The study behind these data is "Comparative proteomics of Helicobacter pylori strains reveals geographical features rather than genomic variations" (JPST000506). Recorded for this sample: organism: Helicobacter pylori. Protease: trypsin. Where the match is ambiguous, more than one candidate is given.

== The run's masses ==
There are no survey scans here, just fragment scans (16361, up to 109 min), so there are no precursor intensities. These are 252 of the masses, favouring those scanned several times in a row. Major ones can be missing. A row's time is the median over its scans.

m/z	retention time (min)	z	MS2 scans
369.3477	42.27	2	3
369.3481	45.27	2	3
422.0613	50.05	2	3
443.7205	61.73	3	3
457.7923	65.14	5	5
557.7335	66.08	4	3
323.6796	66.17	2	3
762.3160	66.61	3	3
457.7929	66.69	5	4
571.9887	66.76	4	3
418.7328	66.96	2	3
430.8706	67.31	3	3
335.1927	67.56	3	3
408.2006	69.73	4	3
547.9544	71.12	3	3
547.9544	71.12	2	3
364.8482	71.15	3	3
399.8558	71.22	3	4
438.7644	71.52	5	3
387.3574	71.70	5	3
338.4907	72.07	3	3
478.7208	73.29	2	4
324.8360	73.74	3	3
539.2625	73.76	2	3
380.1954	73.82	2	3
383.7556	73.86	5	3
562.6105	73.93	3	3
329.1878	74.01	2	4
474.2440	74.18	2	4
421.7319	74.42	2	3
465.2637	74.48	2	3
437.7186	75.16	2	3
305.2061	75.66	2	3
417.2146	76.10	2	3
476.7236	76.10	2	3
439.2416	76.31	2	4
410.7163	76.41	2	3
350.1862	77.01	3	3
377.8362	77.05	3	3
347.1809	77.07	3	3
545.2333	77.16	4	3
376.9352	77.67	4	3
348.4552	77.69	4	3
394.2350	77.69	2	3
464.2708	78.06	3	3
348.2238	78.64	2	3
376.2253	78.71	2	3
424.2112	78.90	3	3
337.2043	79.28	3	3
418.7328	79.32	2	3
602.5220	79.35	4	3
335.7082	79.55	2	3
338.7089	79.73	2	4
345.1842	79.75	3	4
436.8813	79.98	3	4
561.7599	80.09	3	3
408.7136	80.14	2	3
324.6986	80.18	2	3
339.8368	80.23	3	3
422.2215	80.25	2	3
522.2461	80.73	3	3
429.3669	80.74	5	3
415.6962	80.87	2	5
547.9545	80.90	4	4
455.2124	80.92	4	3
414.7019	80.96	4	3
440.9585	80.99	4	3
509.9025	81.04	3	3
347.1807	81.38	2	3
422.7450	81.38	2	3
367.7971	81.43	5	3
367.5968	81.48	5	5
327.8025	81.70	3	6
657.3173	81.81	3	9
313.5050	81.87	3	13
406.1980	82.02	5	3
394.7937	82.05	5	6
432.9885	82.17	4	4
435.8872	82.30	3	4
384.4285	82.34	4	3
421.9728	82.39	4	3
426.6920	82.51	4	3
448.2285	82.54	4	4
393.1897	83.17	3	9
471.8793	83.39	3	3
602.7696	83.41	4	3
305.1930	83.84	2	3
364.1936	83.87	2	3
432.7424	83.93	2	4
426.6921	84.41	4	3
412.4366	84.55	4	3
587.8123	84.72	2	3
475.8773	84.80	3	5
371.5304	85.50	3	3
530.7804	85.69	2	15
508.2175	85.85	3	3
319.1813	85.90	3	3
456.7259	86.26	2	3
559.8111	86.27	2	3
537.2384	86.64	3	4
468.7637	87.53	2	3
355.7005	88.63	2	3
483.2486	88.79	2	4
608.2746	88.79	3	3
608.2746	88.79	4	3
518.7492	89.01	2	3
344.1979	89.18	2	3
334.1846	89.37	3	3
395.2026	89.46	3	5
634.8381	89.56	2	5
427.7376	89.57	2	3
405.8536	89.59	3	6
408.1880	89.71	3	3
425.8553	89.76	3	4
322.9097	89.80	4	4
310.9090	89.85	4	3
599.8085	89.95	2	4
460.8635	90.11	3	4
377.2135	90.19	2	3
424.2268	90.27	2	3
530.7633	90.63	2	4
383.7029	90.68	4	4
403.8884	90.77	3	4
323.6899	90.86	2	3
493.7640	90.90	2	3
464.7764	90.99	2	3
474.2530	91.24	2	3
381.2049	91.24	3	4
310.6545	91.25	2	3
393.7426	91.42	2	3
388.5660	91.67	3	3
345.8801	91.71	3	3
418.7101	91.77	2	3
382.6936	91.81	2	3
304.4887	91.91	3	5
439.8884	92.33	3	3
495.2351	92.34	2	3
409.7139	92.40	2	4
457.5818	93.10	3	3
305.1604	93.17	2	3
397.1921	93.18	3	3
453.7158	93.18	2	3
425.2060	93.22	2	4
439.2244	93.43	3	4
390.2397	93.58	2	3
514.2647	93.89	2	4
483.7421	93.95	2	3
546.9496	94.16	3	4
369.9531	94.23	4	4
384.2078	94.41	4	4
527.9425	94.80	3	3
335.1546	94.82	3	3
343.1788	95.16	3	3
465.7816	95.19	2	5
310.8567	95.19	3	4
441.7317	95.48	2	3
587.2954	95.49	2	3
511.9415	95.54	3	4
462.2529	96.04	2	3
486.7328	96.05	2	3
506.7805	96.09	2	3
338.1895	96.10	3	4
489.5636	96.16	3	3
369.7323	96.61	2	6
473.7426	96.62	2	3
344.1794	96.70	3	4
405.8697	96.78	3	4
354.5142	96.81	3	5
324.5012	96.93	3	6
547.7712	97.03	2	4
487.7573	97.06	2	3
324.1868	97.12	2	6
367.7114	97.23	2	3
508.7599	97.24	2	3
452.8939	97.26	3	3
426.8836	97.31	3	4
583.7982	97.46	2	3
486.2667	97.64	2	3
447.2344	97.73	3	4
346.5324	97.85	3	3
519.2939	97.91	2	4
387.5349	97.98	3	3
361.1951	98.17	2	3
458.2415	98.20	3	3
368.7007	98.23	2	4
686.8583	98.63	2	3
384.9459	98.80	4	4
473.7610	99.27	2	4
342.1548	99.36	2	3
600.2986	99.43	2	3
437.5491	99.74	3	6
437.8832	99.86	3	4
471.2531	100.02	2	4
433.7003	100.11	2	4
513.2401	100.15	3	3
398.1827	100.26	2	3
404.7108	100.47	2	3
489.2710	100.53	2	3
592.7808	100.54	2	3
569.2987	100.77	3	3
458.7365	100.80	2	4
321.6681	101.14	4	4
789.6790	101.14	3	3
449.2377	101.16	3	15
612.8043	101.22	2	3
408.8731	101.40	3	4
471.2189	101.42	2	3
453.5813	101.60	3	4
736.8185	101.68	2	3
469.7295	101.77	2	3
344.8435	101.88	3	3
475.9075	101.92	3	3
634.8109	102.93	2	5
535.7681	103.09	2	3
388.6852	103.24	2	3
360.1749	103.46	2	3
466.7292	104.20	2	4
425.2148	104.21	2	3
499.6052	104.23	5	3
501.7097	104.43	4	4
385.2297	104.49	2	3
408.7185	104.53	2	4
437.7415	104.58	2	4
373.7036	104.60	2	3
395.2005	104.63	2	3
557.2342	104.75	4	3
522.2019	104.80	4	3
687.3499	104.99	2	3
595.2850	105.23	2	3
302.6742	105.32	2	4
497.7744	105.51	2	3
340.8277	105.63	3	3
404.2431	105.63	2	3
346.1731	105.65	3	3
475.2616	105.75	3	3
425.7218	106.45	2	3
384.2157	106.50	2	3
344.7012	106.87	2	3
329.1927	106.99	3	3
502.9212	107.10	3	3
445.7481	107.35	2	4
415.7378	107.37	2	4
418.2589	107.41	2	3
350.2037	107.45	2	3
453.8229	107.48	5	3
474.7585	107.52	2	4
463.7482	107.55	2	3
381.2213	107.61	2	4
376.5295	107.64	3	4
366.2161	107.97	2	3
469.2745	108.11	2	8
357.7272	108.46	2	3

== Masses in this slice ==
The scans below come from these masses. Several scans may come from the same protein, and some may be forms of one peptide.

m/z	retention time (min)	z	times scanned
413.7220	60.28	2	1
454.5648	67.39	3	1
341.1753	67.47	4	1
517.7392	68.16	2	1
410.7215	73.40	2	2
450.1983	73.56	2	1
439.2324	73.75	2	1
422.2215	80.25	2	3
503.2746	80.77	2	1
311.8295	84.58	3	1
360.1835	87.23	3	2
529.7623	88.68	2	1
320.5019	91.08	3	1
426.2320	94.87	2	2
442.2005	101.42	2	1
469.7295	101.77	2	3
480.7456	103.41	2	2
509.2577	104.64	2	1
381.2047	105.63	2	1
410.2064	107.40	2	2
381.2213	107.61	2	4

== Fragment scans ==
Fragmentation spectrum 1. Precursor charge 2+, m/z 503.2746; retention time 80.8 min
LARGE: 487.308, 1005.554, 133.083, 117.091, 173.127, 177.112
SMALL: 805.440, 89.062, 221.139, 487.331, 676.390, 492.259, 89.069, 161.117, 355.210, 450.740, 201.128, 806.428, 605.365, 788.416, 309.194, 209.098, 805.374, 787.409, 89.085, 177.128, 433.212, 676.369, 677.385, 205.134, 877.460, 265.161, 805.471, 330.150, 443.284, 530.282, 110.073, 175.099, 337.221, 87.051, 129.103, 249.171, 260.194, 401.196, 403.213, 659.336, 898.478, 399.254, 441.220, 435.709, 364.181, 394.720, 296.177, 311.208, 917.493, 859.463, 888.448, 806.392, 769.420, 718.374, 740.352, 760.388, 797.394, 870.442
Assignments: y3 +HAK = 355.210, y4 +H = 492.259, y6 +AL = 676.390, y7 +E = 805.440, y7 2+ = 403.213, b4 = 401.196, b7 +LHH = 788.416, y1-H2O = 129.103, y7-H2O = 787.409, a2 = 173.127, p = 1005.554, H immonium = 110.073
Rank 1: SLEALHHAK (99%)
From: Pyridoxal phosphate-dependent aminotransferase family protein (HG562_03905, A0AAE7P887)

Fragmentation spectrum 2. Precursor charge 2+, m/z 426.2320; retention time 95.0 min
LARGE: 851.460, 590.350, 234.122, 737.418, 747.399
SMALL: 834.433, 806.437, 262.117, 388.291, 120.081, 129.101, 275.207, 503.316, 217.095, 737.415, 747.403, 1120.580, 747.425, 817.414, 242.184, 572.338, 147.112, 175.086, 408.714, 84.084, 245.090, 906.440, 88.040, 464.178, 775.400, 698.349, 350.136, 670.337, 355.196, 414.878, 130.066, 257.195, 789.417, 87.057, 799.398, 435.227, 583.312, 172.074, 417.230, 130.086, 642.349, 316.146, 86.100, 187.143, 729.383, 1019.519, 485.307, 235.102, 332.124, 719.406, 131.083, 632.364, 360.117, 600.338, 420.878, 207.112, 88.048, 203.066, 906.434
Assignments: y1 +K = 147.112, y2 +K = 275.207, y3 +I = 388.291, y4 +D = 503.316, y5 +S = 590.350, y6 +F = 737.418, b2 +NF = 262.117, b4 +SD = 464.178, y1-H2O = 129.101, y1-NH3 = 130.086, y2-H2O = 257.195, y4-H2O = 485.307, y5-H2O = 572.338, y6-H2O = 719.406, b2-NH3 = 245.090, b3-NH3 = 332.124, a2 = 234.122, p-H2O 2+ = 417.230, p = 851.460, int(SD) = 203.066, int(IK) = 242.184, int(SDI) = 316.146, int(FSD) = 350.136, D immonium = 88.040, F immonium = 120.081
Rank 1: NFSDIKK (65%); or NFSDLKK (35%)
These differ only by I and L, which have the same mass.
From: Cytotoxin associated protein A (cagA, Q14U67)

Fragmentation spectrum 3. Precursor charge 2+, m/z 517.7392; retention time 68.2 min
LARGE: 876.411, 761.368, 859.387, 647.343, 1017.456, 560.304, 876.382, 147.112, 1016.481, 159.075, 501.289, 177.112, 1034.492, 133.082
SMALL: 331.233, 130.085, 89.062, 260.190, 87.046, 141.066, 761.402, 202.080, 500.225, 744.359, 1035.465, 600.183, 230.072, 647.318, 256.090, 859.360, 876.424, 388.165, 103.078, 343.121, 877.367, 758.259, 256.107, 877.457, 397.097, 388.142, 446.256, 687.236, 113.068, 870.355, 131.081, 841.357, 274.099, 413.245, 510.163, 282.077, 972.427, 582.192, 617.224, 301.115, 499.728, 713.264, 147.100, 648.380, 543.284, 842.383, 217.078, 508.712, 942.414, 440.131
Assignments: y1 +K = 147.112, y2 +I = 260.190, y3 +A = 331.233, y4 +D = 446.256, y5 +N = 560.304, y6 +S = 647.343, y7 +N = 761.368, y8 +D = 876.411, b2 +GT = 159.075, b3 +D = 274.099, b4 +N = 388.142, y1-NH3 = 130.085, y5-NH3 = 543.284, y7-NH3 = 744.359, y8-NH3 = 859.387, b2-H2O = 141.066, b3-H2O = 256.090, b8-NH3 = 758.259, b9-H2O = 870.355, a2 = 131.081, int(NS) = 202.080
Rank 1: GTDNSNDAIK (99%)
From: Neuraminyllactose-binding hemagglutinin (hpaA, Q48264)

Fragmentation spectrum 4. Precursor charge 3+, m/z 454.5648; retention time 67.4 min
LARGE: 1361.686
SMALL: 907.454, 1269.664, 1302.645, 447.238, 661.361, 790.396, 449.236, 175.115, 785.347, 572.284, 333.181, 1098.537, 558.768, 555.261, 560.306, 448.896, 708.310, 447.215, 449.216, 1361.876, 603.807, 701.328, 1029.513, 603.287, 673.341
Assignments: y1 +R = 175.115, y3 +SA = 333.181, y4 +N = 447.238, y5 +I = 560.306, y6 +T = 661.361, y7 +E = 790.396, y11 2+ = 603.287, b5 = 572.284, b6 +E = 701.328, b9 +TIN = 1029.513, b10 2+ +S = 558.768, b5-NH3 = 555.261, b7-NH3 = 785.347, b8-H2O 2+ = 449.236, b10-H2O = 1098.537, p-NH3 3+ = 448.896
Rank 1: RGSRDETINSAR (99%)
From: 36 kDa antigen (HP_1488, P94851) (or a close relative)

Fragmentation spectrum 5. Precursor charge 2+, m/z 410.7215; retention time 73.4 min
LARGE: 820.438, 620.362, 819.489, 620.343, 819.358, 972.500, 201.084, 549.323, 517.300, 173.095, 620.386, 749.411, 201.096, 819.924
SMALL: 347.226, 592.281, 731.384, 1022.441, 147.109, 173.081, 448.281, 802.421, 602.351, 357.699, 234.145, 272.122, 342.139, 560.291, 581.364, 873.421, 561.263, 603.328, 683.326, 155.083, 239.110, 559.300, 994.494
Assignments: y2 +SK = 234.145, y3 +L = 347.226, y4 +T = 448.281, y5 +T = 549.323, y6 +A = 620.362, y7 +E = 749.411, b2 +AE = 201.084, b3 +A = 272.122, y6-H2O = 602.351, y6-NH3 = 603.328, y7-H2O = 731.384, a2 = 173.095, p = 820.438
Rank 1: AEATTLSK (99%)
From: Cytotoxin associated protein A (cagA, Q14U67)

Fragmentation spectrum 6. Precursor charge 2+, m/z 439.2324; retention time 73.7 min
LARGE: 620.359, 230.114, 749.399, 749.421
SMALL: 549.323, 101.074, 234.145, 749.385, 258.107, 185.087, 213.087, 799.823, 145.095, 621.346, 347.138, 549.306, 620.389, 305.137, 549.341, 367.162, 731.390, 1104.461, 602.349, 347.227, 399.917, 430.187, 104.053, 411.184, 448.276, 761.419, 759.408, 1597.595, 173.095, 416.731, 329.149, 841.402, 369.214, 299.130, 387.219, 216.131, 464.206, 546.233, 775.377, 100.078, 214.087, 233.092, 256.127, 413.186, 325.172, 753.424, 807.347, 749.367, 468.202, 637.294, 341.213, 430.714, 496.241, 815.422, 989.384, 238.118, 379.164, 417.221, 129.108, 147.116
Against scan 5, this peptide measures about 57.02 Da heavier. Shared peaks include that scan's y2, y3, y4, y5, y6 and y7. Shifted by that mass: that scan's b2 to 258.107, b3 to 329.149.
Assignments: y1 +K = 147.116, y2 +S = 234.145, y3 +L = 347.227, y4 +T = 448.276, y5 +T = 549.323, y6 +A = 620.359, y7 +E = 749.399, b2 +(+57.02)-AE = 258.107, b3 +A = 329.149, b4 +T = 430.187, y2-H2O = 216.131, y6-H2O = 602.349, y7-H2O = 731.390, a2 = 230.114, p-NH3 2+ = 430.714
Rank 1: (+57.02)-AEATTLSK (85%); or anything else (15%)
From: Cytotoxin associated protein A (cagA, Q14U67)

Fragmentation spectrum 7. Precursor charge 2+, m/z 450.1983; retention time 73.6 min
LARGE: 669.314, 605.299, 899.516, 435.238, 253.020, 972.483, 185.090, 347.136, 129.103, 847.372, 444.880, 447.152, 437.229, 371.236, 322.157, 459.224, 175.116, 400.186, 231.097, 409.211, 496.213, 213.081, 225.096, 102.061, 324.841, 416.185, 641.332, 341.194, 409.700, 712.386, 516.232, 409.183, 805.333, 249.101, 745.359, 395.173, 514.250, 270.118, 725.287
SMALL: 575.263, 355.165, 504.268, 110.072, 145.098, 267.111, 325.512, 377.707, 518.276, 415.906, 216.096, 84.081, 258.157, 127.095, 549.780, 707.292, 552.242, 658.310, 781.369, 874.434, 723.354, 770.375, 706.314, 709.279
Assignments: y1 +R = 175.116, y2 +M(+15.99) = 322.157, y3 +L = 435.238, y5 +SM(+15.99) = 669.314, b2 +ET = 231.097, b6 = 725.287, y2-CH4SO = 258.157, y4-CH4SO = 518.276, b4-H2O = 447.152, b5-CH4SO = 514.250
Rank 1: ETSM(+15.99)LM(+15.99)R (95%)
From: Cytotoxin associated protein A (cagA, Q14U67)

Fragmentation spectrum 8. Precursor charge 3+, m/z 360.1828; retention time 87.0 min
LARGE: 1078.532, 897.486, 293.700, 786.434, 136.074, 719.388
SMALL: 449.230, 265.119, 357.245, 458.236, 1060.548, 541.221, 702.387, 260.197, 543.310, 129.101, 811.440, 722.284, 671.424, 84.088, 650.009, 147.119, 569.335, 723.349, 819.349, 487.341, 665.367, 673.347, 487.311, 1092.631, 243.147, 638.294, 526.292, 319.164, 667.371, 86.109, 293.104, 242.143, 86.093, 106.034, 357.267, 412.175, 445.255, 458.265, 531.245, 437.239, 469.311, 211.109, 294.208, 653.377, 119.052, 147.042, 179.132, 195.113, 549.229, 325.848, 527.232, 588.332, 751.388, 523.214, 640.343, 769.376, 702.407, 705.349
Assignments: y2 +LK = 260.197, y3 +P = 357.245, y5 +GE = 543.310, y7 +DK = 786.434, y8 2+ +E = 458.236, b6 = 722.284, b7 +P = 819.349, y1-H2O = 129.101, y5-NH3 = 526.292, y8-H2O 2+ = 449.230, a2 = 265.119, p = 1078.532, Y immonium = 136.074
Rank 1: YEDKGEPLK (95%)
From: (Fe-S)-binding protein (EC547_03730, A0AB37V004)

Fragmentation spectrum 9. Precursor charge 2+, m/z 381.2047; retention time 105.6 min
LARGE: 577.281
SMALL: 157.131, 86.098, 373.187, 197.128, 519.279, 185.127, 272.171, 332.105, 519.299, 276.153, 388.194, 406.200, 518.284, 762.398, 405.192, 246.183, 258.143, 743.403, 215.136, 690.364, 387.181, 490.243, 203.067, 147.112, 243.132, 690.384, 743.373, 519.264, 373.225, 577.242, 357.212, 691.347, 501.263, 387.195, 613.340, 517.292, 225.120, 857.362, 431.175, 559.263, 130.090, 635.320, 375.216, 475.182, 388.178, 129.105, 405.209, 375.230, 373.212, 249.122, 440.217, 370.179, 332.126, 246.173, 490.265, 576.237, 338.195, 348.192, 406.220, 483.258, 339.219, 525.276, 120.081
Assignments: y1 +K = 147.112, y2 +V = 246.183, y3 +E = 375.230, y4 +D = 490.243, y5 +S = 577.281, y6 +L = 690.364, b2 +AL = 185.127, b4 +SD = 387.181, y3-H2O = 357.212, y5-H2O = 559.263, a2 = 157.131, int(SD) = 203.067, int(SDE) = 332.105, int(SDEV) = 431.175, L/I immonium = 86.098
Rank 1: ALSDEVK (99%)
From: 36 kDa antigen (HP_1488, P94851)

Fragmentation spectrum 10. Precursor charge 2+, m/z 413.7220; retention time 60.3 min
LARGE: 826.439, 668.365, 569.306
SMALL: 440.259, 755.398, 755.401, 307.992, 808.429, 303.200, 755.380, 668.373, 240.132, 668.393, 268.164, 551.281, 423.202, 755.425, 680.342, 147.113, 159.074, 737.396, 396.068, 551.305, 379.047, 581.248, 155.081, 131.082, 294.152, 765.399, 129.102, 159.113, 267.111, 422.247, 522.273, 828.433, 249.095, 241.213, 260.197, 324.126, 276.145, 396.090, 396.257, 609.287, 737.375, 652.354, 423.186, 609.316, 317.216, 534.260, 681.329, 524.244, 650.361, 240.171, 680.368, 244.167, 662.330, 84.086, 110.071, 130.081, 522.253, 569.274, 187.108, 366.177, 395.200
Assignments: y1 +K = 147.113, y3 +GV = 303.200, y4 +H = 440.259, y5 +E = 569.306, y6 +V = 668.373, y7 +S = 755.401, b2 +AS = 159.074, b5 +VEH = 524.244, b7 +GV = 680.342, y1-H2O = 129.102, y4-H2O = 422.247, y5-H2O 2+ = 276.145, y6-H2O = 650.361, y7-H2O = 737.396, b3-H2O = 240.132, b7-H2O = 662.330, a2 = 131.082, p = 826.439, int(HGV) = 294.152, int(VEH) = 366.177, H immonium = 110.071
Rank 1: ASVEHGVK (99%)
From: Cytotoxin associated protein A (cagA, Q14U67)

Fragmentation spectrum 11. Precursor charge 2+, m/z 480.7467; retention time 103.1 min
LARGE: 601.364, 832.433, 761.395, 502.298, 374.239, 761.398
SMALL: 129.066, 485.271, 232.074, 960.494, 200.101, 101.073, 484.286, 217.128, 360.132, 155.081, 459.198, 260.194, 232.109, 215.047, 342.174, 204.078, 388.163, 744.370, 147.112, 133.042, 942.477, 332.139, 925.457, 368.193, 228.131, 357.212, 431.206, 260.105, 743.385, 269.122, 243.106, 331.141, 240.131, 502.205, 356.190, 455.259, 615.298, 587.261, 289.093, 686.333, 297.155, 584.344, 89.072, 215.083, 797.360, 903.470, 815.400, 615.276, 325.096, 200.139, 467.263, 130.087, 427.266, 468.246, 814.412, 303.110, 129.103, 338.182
Assignments: y1 +K = 147.112, y2 +L = 260.194, y3 +N = 374.239, y4 +Q = 502.298, y5 +V = 601.364, y6 +C(+57.02) = 761.398, y7 +A = 832.433, y8 +A = 903.470, b2 +GA = 129.066, b3 +A = 200.101, b4 +C(+57.02) = 360.132, b5 +V = 459.198, b6 +Q = 587.261, y1-H2O = 129.103, y1-NH3 = 130.087, y3-NH3 = 357.212, y4-H2O = 484.286, y4-NH3 = 485.271, y5-NH3 = 584.344, y6-NH3 = 744.370, y7-NH3 = 815.400, b8-NH3 = 797.360, a2 = 101.073, a4 = 332.139, a5 = 431.206, p = 960.494, int(VQ-CO) = 200.139, int(AC(+57.02)-CO) = 204.078, int(VQ) = 228.131, int(AC(+57.02)) = 232.074, int(C(+57.02)V-CO) = 232.109, int(QN) = 243.106, int(C(+57.02)V) = 260.105, int(AAC(+57.02)) = 303.110, int(AC(+57.02)V) = 331.141, int(VQN) = 342.174, int(QNL) = 356.190, int(C(+57.02)VQ) = 388.163, int(VQNL) = 455.259, int(C(+57.02)VQN) = 502.205, C(cam) immonium = 133.042
Rank 1: GAAC(+57.02)VQNLK (99%)
From: Cytotoxin associated protein A (cagA, Q14U67)

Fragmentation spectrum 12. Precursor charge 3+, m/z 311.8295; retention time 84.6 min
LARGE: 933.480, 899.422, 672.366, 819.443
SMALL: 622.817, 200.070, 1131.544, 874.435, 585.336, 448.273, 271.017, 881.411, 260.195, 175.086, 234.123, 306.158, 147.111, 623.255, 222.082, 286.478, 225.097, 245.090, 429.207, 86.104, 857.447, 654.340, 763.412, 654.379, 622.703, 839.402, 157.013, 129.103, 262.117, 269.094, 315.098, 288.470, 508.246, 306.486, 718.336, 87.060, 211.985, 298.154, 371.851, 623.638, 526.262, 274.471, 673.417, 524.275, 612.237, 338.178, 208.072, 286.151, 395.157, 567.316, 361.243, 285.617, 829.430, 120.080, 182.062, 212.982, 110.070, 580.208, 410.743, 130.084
Assignments: y1 +K = 147.111, y2 +I = 260.195, y3 +T = 361.243, y4 +S = 448.273, y5 +H = 585.336, y6 +S = 672.366, y7 +F = 819.443, b2 +NF = 262.117, y1-H2O = 129.103, y1-NH3 = 130.084, y5-H2O = 567.316, b2-NH3 = 245.090, a2 = 234.123, p-NH3 3+ = 306.158, p = 933.480, H immonium = 110.070, F immonium = 120.080
Rank 1: NFSHSTIK (99%)
From: 4-(cytidine 5'-diphospho)-2-C-methyl-D-erythritol kinase (F7218_03245, A0A7K1NZP8)

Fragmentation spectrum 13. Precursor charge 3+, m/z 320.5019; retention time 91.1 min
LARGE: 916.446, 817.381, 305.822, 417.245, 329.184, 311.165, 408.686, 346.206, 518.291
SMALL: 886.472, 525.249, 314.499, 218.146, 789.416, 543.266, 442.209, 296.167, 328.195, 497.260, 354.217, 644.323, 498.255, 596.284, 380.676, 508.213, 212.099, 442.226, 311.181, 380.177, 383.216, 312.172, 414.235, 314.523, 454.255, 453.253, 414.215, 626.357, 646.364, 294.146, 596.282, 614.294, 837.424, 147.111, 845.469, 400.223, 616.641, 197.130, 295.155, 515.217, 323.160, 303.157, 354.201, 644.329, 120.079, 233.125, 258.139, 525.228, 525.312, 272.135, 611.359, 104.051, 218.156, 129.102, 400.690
Assignments: y1 +K = 147.111, y2 +A = 218.146, y3 +Q = 346.206, y4 +A = 417.245, y5 +T = 518.291, y8 +PVM = 845.469, b2 +NP = 212.099, b3 +V = 311.165, b4 +M = 442.209, b5 +T = 543.266, b6 +A = 614.294, y1-H2O = 129.102, y3-H2O = 328.195, y3-NH3 = 329.184, y4-NH3 = 400.223, b3-NH3 = 294.146, b5-H2O = 525.249, b6-H2O = 596.284, a4 = 414.215, p-H2O 3+ = 314.499, M immonium = 104.051
Rank 1: NPVMTAQAK (99%)
From: Cytochrome C biogenesis protein CcmH (AA977_05705, A0A1A9HF57)

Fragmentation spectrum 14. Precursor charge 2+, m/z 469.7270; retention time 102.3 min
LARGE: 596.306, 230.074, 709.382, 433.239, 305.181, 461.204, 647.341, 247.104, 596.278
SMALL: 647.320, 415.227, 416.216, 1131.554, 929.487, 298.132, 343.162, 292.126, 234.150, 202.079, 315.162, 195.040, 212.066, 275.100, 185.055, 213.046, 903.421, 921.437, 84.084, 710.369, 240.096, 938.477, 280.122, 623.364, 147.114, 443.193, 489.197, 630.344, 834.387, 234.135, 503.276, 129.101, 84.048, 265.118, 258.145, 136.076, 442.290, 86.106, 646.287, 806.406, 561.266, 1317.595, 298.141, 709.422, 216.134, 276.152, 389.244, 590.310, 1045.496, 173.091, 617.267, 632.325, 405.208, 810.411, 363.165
Assignments: y1 +K = 147.114, y3 +AS = 305.181, y4 +Q = 433.239, y5 +Y = 596.306, y6 +I = 709.382, b2 +DN = 230.074, b3 +I = 343.162, y1-H2O = 129.101, y2-H2O = 216.134, y4-H2O = 415.227, y4-NH3 = 416.216, y7-NH3 = 806.406, b2-H2O = 212.066, b4-NH3 = 489.197, b5-NH3 = 617.267, a2 = 202.079, a3 = 315.162, int(YQ) = 292.126, int(YQA) = 363.165, Y immonium = 136.076
Rank 1: DNIYQASK (90%)
From: Restriction endonuclease subunit S (BB413_00880, A0A2A6XHB6)

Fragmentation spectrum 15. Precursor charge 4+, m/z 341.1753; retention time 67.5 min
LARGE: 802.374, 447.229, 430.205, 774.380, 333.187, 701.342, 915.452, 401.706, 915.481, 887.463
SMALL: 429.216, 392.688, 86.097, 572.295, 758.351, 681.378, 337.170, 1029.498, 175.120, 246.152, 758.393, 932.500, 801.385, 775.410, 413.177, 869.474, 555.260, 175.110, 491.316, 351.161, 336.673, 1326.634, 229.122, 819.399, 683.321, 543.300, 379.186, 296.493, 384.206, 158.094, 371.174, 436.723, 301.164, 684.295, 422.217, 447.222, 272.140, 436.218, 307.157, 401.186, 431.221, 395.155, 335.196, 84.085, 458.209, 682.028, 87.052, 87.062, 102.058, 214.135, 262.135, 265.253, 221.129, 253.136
The same neutral mass as scan 4, in a different charge state and at about the same time. Shared peaks include scan 4's b5, b6, b9, y1, y3 and y4.
Assignments: y1 +R = 175.120, y2 +A = 246.152, y3 +S = 333.187, y4 +N = 447.229, b3 +RGS = 301.164, b5 +RD = 572.295, b6 +E = 701.342, b7 +T = 802.374, b8 +I = 915.452, b9 +N = 1029.498, y1-NH3 = 158.094, y4-H2O = 429.216, y4-NH3 = 430.205, b5-NH3 = 555.260, b6-H2O = 683.321, b6-NH3 = 684.295, b7-H2O 2+ = 392.688, a7 = 774.380, a8 = 887.463, p-H2O 4+ = 336.673, L/I immonium = 86.097
Rank 1: RGSRDETINSAR (99%)
From: 36 kDa antigen (HP_1488, P94851) (or a close relative)

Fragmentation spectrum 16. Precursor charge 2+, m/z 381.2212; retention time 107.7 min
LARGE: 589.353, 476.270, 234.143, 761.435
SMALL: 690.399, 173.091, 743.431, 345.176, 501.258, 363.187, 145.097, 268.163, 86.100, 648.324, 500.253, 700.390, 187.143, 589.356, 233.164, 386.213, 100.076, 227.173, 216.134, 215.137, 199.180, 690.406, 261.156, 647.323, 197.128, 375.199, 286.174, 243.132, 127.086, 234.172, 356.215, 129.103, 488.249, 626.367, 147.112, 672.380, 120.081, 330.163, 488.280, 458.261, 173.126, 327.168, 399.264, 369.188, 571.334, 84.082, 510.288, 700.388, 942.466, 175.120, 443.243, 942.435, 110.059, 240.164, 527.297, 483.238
Assignments: y1 +K = 147.112, y2 +S = 234.143, y3 +E = 363.187, y4 +L = 476.270, y5 +I = 589.356, y6 +T = 690.406, b2 +AT = 173.091, b3 +I = 286.174, b4 +L = 399.264, y1-H2O = 129.103, y2-H2O = 216.134, y3-H2O = 345.176, y4-H2O = 458.261, y5-H2O = 571.334, y6-H2O = 672.380, b3-H2O = 268.163, b5-H2O = 510.288, a2 = 145.097, p = 761.435, int(LES) = 330.163, int(ILE) = 356.215
Rank 1: ATILESK (99%)
From: a variant or close relative of Phenylalanine--tRNA ligase beta subunit (pheT, A0AAE7P5K8)

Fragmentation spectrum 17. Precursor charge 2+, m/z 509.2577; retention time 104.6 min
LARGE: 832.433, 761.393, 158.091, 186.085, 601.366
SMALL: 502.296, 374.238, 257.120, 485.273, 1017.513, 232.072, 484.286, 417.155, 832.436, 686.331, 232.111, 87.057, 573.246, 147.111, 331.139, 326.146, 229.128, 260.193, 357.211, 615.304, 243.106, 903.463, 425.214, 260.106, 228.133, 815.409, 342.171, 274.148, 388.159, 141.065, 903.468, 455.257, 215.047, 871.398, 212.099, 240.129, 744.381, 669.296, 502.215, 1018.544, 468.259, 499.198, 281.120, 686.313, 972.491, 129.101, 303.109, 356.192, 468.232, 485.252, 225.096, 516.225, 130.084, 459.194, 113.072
Relative to scan 11, the neutral mass is about 57.02 Da heavier. Recurring here: that scan's y1, y2, y3, y4, y5, y6, y7 and y8. Moved by the same mass: that scan's b2 to 186.085, b3 to 257.120, b4 to 417.155, b5 to 516.225.
Assignments: y1 +K = 147.111, y2 +L = 260.193, y3 +N = 374.238, y4 +Q = 502.296, y5 +V = 601.366, y6 +C(+57.02) = 761.393, y7 +A = 832.433, y8 +A = 903.468, b2 +(+57.02)-GA = 186.085, b3 +A = 257.120, b4 +C(+57.02) = 417.155, b5 +V = 516.225, b8 +QNL = 871.398, y1-H2O = 129.101, y1-NH3 = 130.084, y3-NH3 = 357.211, y4-H2O = 484.286, y4-NH3 = 485.273, y6-NH3 = 744.381, y7-NH3 = 815.409, a2 = 158.091, a3 = 229.128, p = 1017.513, int(VQ) = 228.133, int(AC(+57.02)) = 232.072, int(C(+57.02)V-CO) = 232.111, int(QN) = 243.106, int(C(+57.02)V) = 260.106, int(AAC(+57.02)) = 303.109, int(AC(+57.02)V) = 331.139, int(QNL) = 356.192, int(VQNL) = 455.257
Rank 1: (+57.02)-GAAC(+57.02)VQNLK (85%); or anything else (15%)
From: Cytotoxin associated protein A (cagA, Q14U67)

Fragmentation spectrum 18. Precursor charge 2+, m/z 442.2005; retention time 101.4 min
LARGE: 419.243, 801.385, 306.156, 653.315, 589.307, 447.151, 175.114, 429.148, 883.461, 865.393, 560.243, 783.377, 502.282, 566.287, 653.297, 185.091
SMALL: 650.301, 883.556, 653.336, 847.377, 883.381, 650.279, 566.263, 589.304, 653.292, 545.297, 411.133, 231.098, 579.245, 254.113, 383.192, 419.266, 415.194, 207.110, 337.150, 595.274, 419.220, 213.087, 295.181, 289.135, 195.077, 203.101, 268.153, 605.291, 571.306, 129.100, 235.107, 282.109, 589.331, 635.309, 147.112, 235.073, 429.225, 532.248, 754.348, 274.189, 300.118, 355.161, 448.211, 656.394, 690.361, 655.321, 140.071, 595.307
Against scan 7, the neutral mass is about 16.00 Da lighter. The peaks in common include scan 7's b2. Moved by the same mass: that scan's y2 to 306.156, y3 to 419.243, y5 to 653.315.
Assignments: y2 +MR = 306.156, y3 +L = 419.243, y4 +M(+15.99) = 566.287, y5 +S = 653.315, y6 +T = 754.348, b2 +ET = 231.098, y2-NH3 = 289.135, y4-CH4SO = 502.282, y5-H2O = 635.309, y6-CH4SO = 690.361, b2-H2O = 213.087, b3-H2O = 300.118, b4-H2O = 447.151, b5-H2O = 560.243, a2 = 203.101
Rank 1: ETSM(+15.99)LMR (99%)
From: Cytotoxin associated protein A (cagA, Q14U67)

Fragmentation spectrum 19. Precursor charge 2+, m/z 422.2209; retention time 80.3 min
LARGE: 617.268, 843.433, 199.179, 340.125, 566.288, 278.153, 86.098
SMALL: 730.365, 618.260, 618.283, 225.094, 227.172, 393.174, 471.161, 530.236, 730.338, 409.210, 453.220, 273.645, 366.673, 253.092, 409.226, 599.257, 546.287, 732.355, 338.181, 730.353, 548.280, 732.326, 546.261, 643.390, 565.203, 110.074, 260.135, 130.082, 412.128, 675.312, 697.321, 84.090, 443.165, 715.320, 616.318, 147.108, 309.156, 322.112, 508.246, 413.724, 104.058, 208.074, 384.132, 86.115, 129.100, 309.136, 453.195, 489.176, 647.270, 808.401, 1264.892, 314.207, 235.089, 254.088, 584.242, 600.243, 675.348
Assignments: y2 +MK = 278.153, y3 +D = 393.174, y4 +H = 530.236, y5 +S = 617.268, y5 2+ = 309.136, y6 +I = 730.353, b2 +LI = 227.172, b3 +S = 314.207, b5 +HD = 566.288, b6 +M = 697.321, y1-H2O = 129.100, y5-H2O = 599.257, y5-NH3 = 600.243, b5-H2O = 548.280, a2 = 199.179, p = 843.433, int(SH) = 225.094, int(HD) = 253.092, int(SHD-H2O) = 322.112, int(ISH) = 338.181, int(SHD) = 340.125, int(HDM) = 384.132, int(SHDM) = 471.161, L/I immonium = 86.098
Rank 1: LISHDMK (99%)
From: Ferric uptake regulation protein (fur, O25671)

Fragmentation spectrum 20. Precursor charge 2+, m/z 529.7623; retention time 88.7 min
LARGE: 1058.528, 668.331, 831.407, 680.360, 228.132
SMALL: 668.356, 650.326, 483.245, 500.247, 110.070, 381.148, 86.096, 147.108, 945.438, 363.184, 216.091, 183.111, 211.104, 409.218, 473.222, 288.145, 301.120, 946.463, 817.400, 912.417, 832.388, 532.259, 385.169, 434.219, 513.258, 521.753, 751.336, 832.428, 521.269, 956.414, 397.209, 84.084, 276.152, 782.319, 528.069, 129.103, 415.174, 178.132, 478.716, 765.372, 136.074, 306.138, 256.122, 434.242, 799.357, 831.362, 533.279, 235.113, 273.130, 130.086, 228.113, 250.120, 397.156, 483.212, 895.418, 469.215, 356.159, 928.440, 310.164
Assignments: y2 +EK = 276.152, y3 +S = 363.184, y4 +A = 434.219, y6 +HP = 668.331, y7 +Y = 831.407, y8 +N = 945.438, y8 2+ = 473.222, b2 +LN = 228.132, b8 = 912.417, y1-NH3 = 130.086, y5-H2O = 513.258, y6-H2O = 650.326, b2-NH3 = 211.104, b4-NH3 2+ = 256.122, b7-H2O = 765.372, int(PASE) = 385.169, int(YHPA) = 469.215, L/I immonium = 86.096, H immonium = 110.070, Y immonium = 136.074
Rank 1: LNYHPASEK (99%)
From: Neuraminyllactose-binding hemagglutinin (hpaA, Q48264)

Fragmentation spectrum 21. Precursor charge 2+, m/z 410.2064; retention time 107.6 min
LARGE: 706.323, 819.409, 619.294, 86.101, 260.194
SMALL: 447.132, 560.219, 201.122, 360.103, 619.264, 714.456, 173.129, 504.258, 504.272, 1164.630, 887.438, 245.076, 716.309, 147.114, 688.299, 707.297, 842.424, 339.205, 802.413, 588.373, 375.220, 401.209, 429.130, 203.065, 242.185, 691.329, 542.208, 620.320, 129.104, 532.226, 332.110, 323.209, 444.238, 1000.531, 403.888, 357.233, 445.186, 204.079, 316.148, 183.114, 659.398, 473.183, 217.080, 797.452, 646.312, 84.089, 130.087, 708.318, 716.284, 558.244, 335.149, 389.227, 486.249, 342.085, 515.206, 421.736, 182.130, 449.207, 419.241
Assignments: y1 +K = 147.114, y2 +I = 260.194, y3 +D = 375.220, y4 +E = 504.272, y5 +D = 619.294, y6 +S = 706.323, b2 +LS = 201.122, b3 +D = 316.148, b4 +E = 445.186, b5 +D = 560.219, y1-NH3 = 130.087, y2-H2O = 242.185, y4-H2O = 486.249, b2-H2O = 183.114, b5-H2O = 542.208, a2 = 173.129, a5 = 532.226, p-H2O 2+ = 401.209, p = 819.409, int(SD) = 203.065, int(DE-CO) = 217.080, int(DE) = 245.076, int(SDE) = 332.110, int(DED) = 360.103, int(SDED) = 447.132, int(DEDI) = 473.183
Rank 1: LSDEDIK (99%)
From: Cytochrome C biogenesis protein CcmH (AA977_05705, A0A1A9HF57) (or a close relative)

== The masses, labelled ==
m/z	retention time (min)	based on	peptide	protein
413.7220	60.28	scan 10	ASVEHGVK	cagA
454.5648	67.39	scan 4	RGSRDETINSAR	HP_1488 (or a close relative)
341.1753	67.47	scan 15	RGSRDETINSAR	HP_1488 (or a close relative)
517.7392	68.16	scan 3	GTDNSNDAIK	hpaA
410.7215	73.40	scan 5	AEATTLSK	cagA
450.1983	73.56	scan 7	ETSM(+15.99)LM(+15.99)R	cagA
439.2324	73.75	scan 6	(+57.02)-AEATTLSK	cagA
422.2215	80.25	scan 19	LISHDMK	fur
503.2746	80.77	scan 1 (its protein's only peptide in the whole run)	SLEALHHAK	Pyridoxal phosphate-dependent aminotransferase family protein (A0AAE7P887) (rests on one peptide)
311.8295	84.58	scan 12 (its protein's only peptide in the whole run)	NFSHSTIK	4-(cytidine 5'-diphospho)-2-C-methyl-D-erythritol kinase (A0A7K1NZP8) (rests on one peptide)
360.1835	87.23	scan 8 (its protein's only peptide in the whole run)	YEDKGEPLK	(Fe-S)-binding protein (A0AB37V004) (rests on one peptide)
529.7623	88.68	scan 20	LNYHPASEK	hpaA
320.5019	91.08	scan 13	NPVMTAQAK	Cytochrome C biogenesis protein CcmH (A0A1A9HF57)
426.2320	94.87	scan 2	NFSDIKK (I or L uncertain)	cagA
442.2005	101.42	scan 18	ETSM(+15.99)LMR	cagA
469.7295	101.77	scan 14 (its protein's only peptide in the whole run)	DNIYQASK	Restriction endonuclease subunit S (A0A2A6XHB6) (rests on one peptide)
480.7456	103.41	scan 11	GAAC(+57.02)VQNLK	cagA
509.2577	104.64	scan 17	(+57.02)-GAAC(+57.02)VQNLK	cagA
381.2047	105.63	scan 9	ALSDEVK	HP_1488
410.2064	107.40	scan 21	LSDEDIK	Cytochrome C biogenesis protein CcmH (A0A1A9HF57) (or a close relative)
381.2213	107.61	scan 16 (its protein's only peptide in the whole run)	ATILESK	a variant or close relative of pheT (rests on one peptide)

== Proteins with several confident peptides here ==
- Scans 2, 5, 6, 7, 10, 11, 17 and 18: 5 peptides of Cytotoxin associated protein A (cagA, Q14U67). These scans cover residues 670-678, 857-871, 1114-1120 and 1198-1205 of its 1216 residues.
- Scans 3 and 20: 2 peptides of Neuraminyllactose-binding hemagglutinin (hpaA, Q48264). These scans cover residues 42-50 and 212-221 of its 260 residues.
- Scans 4, 9 and 15: 2 peptides of 36 kDa antigen (HP_1488, P94851). These scans cover residues 98-116 of its 329 residues. 1 of the peptides could also come from a close relative.
- Scans 13 and 21: 2 peptides of Cytochrome C biogenesis protein CcmH (AA977_05705, A0A1A9HF57). These scans cover residues 70-78 and 80-86 of its 96 residues. 1 of the peptides could also come from a close relative.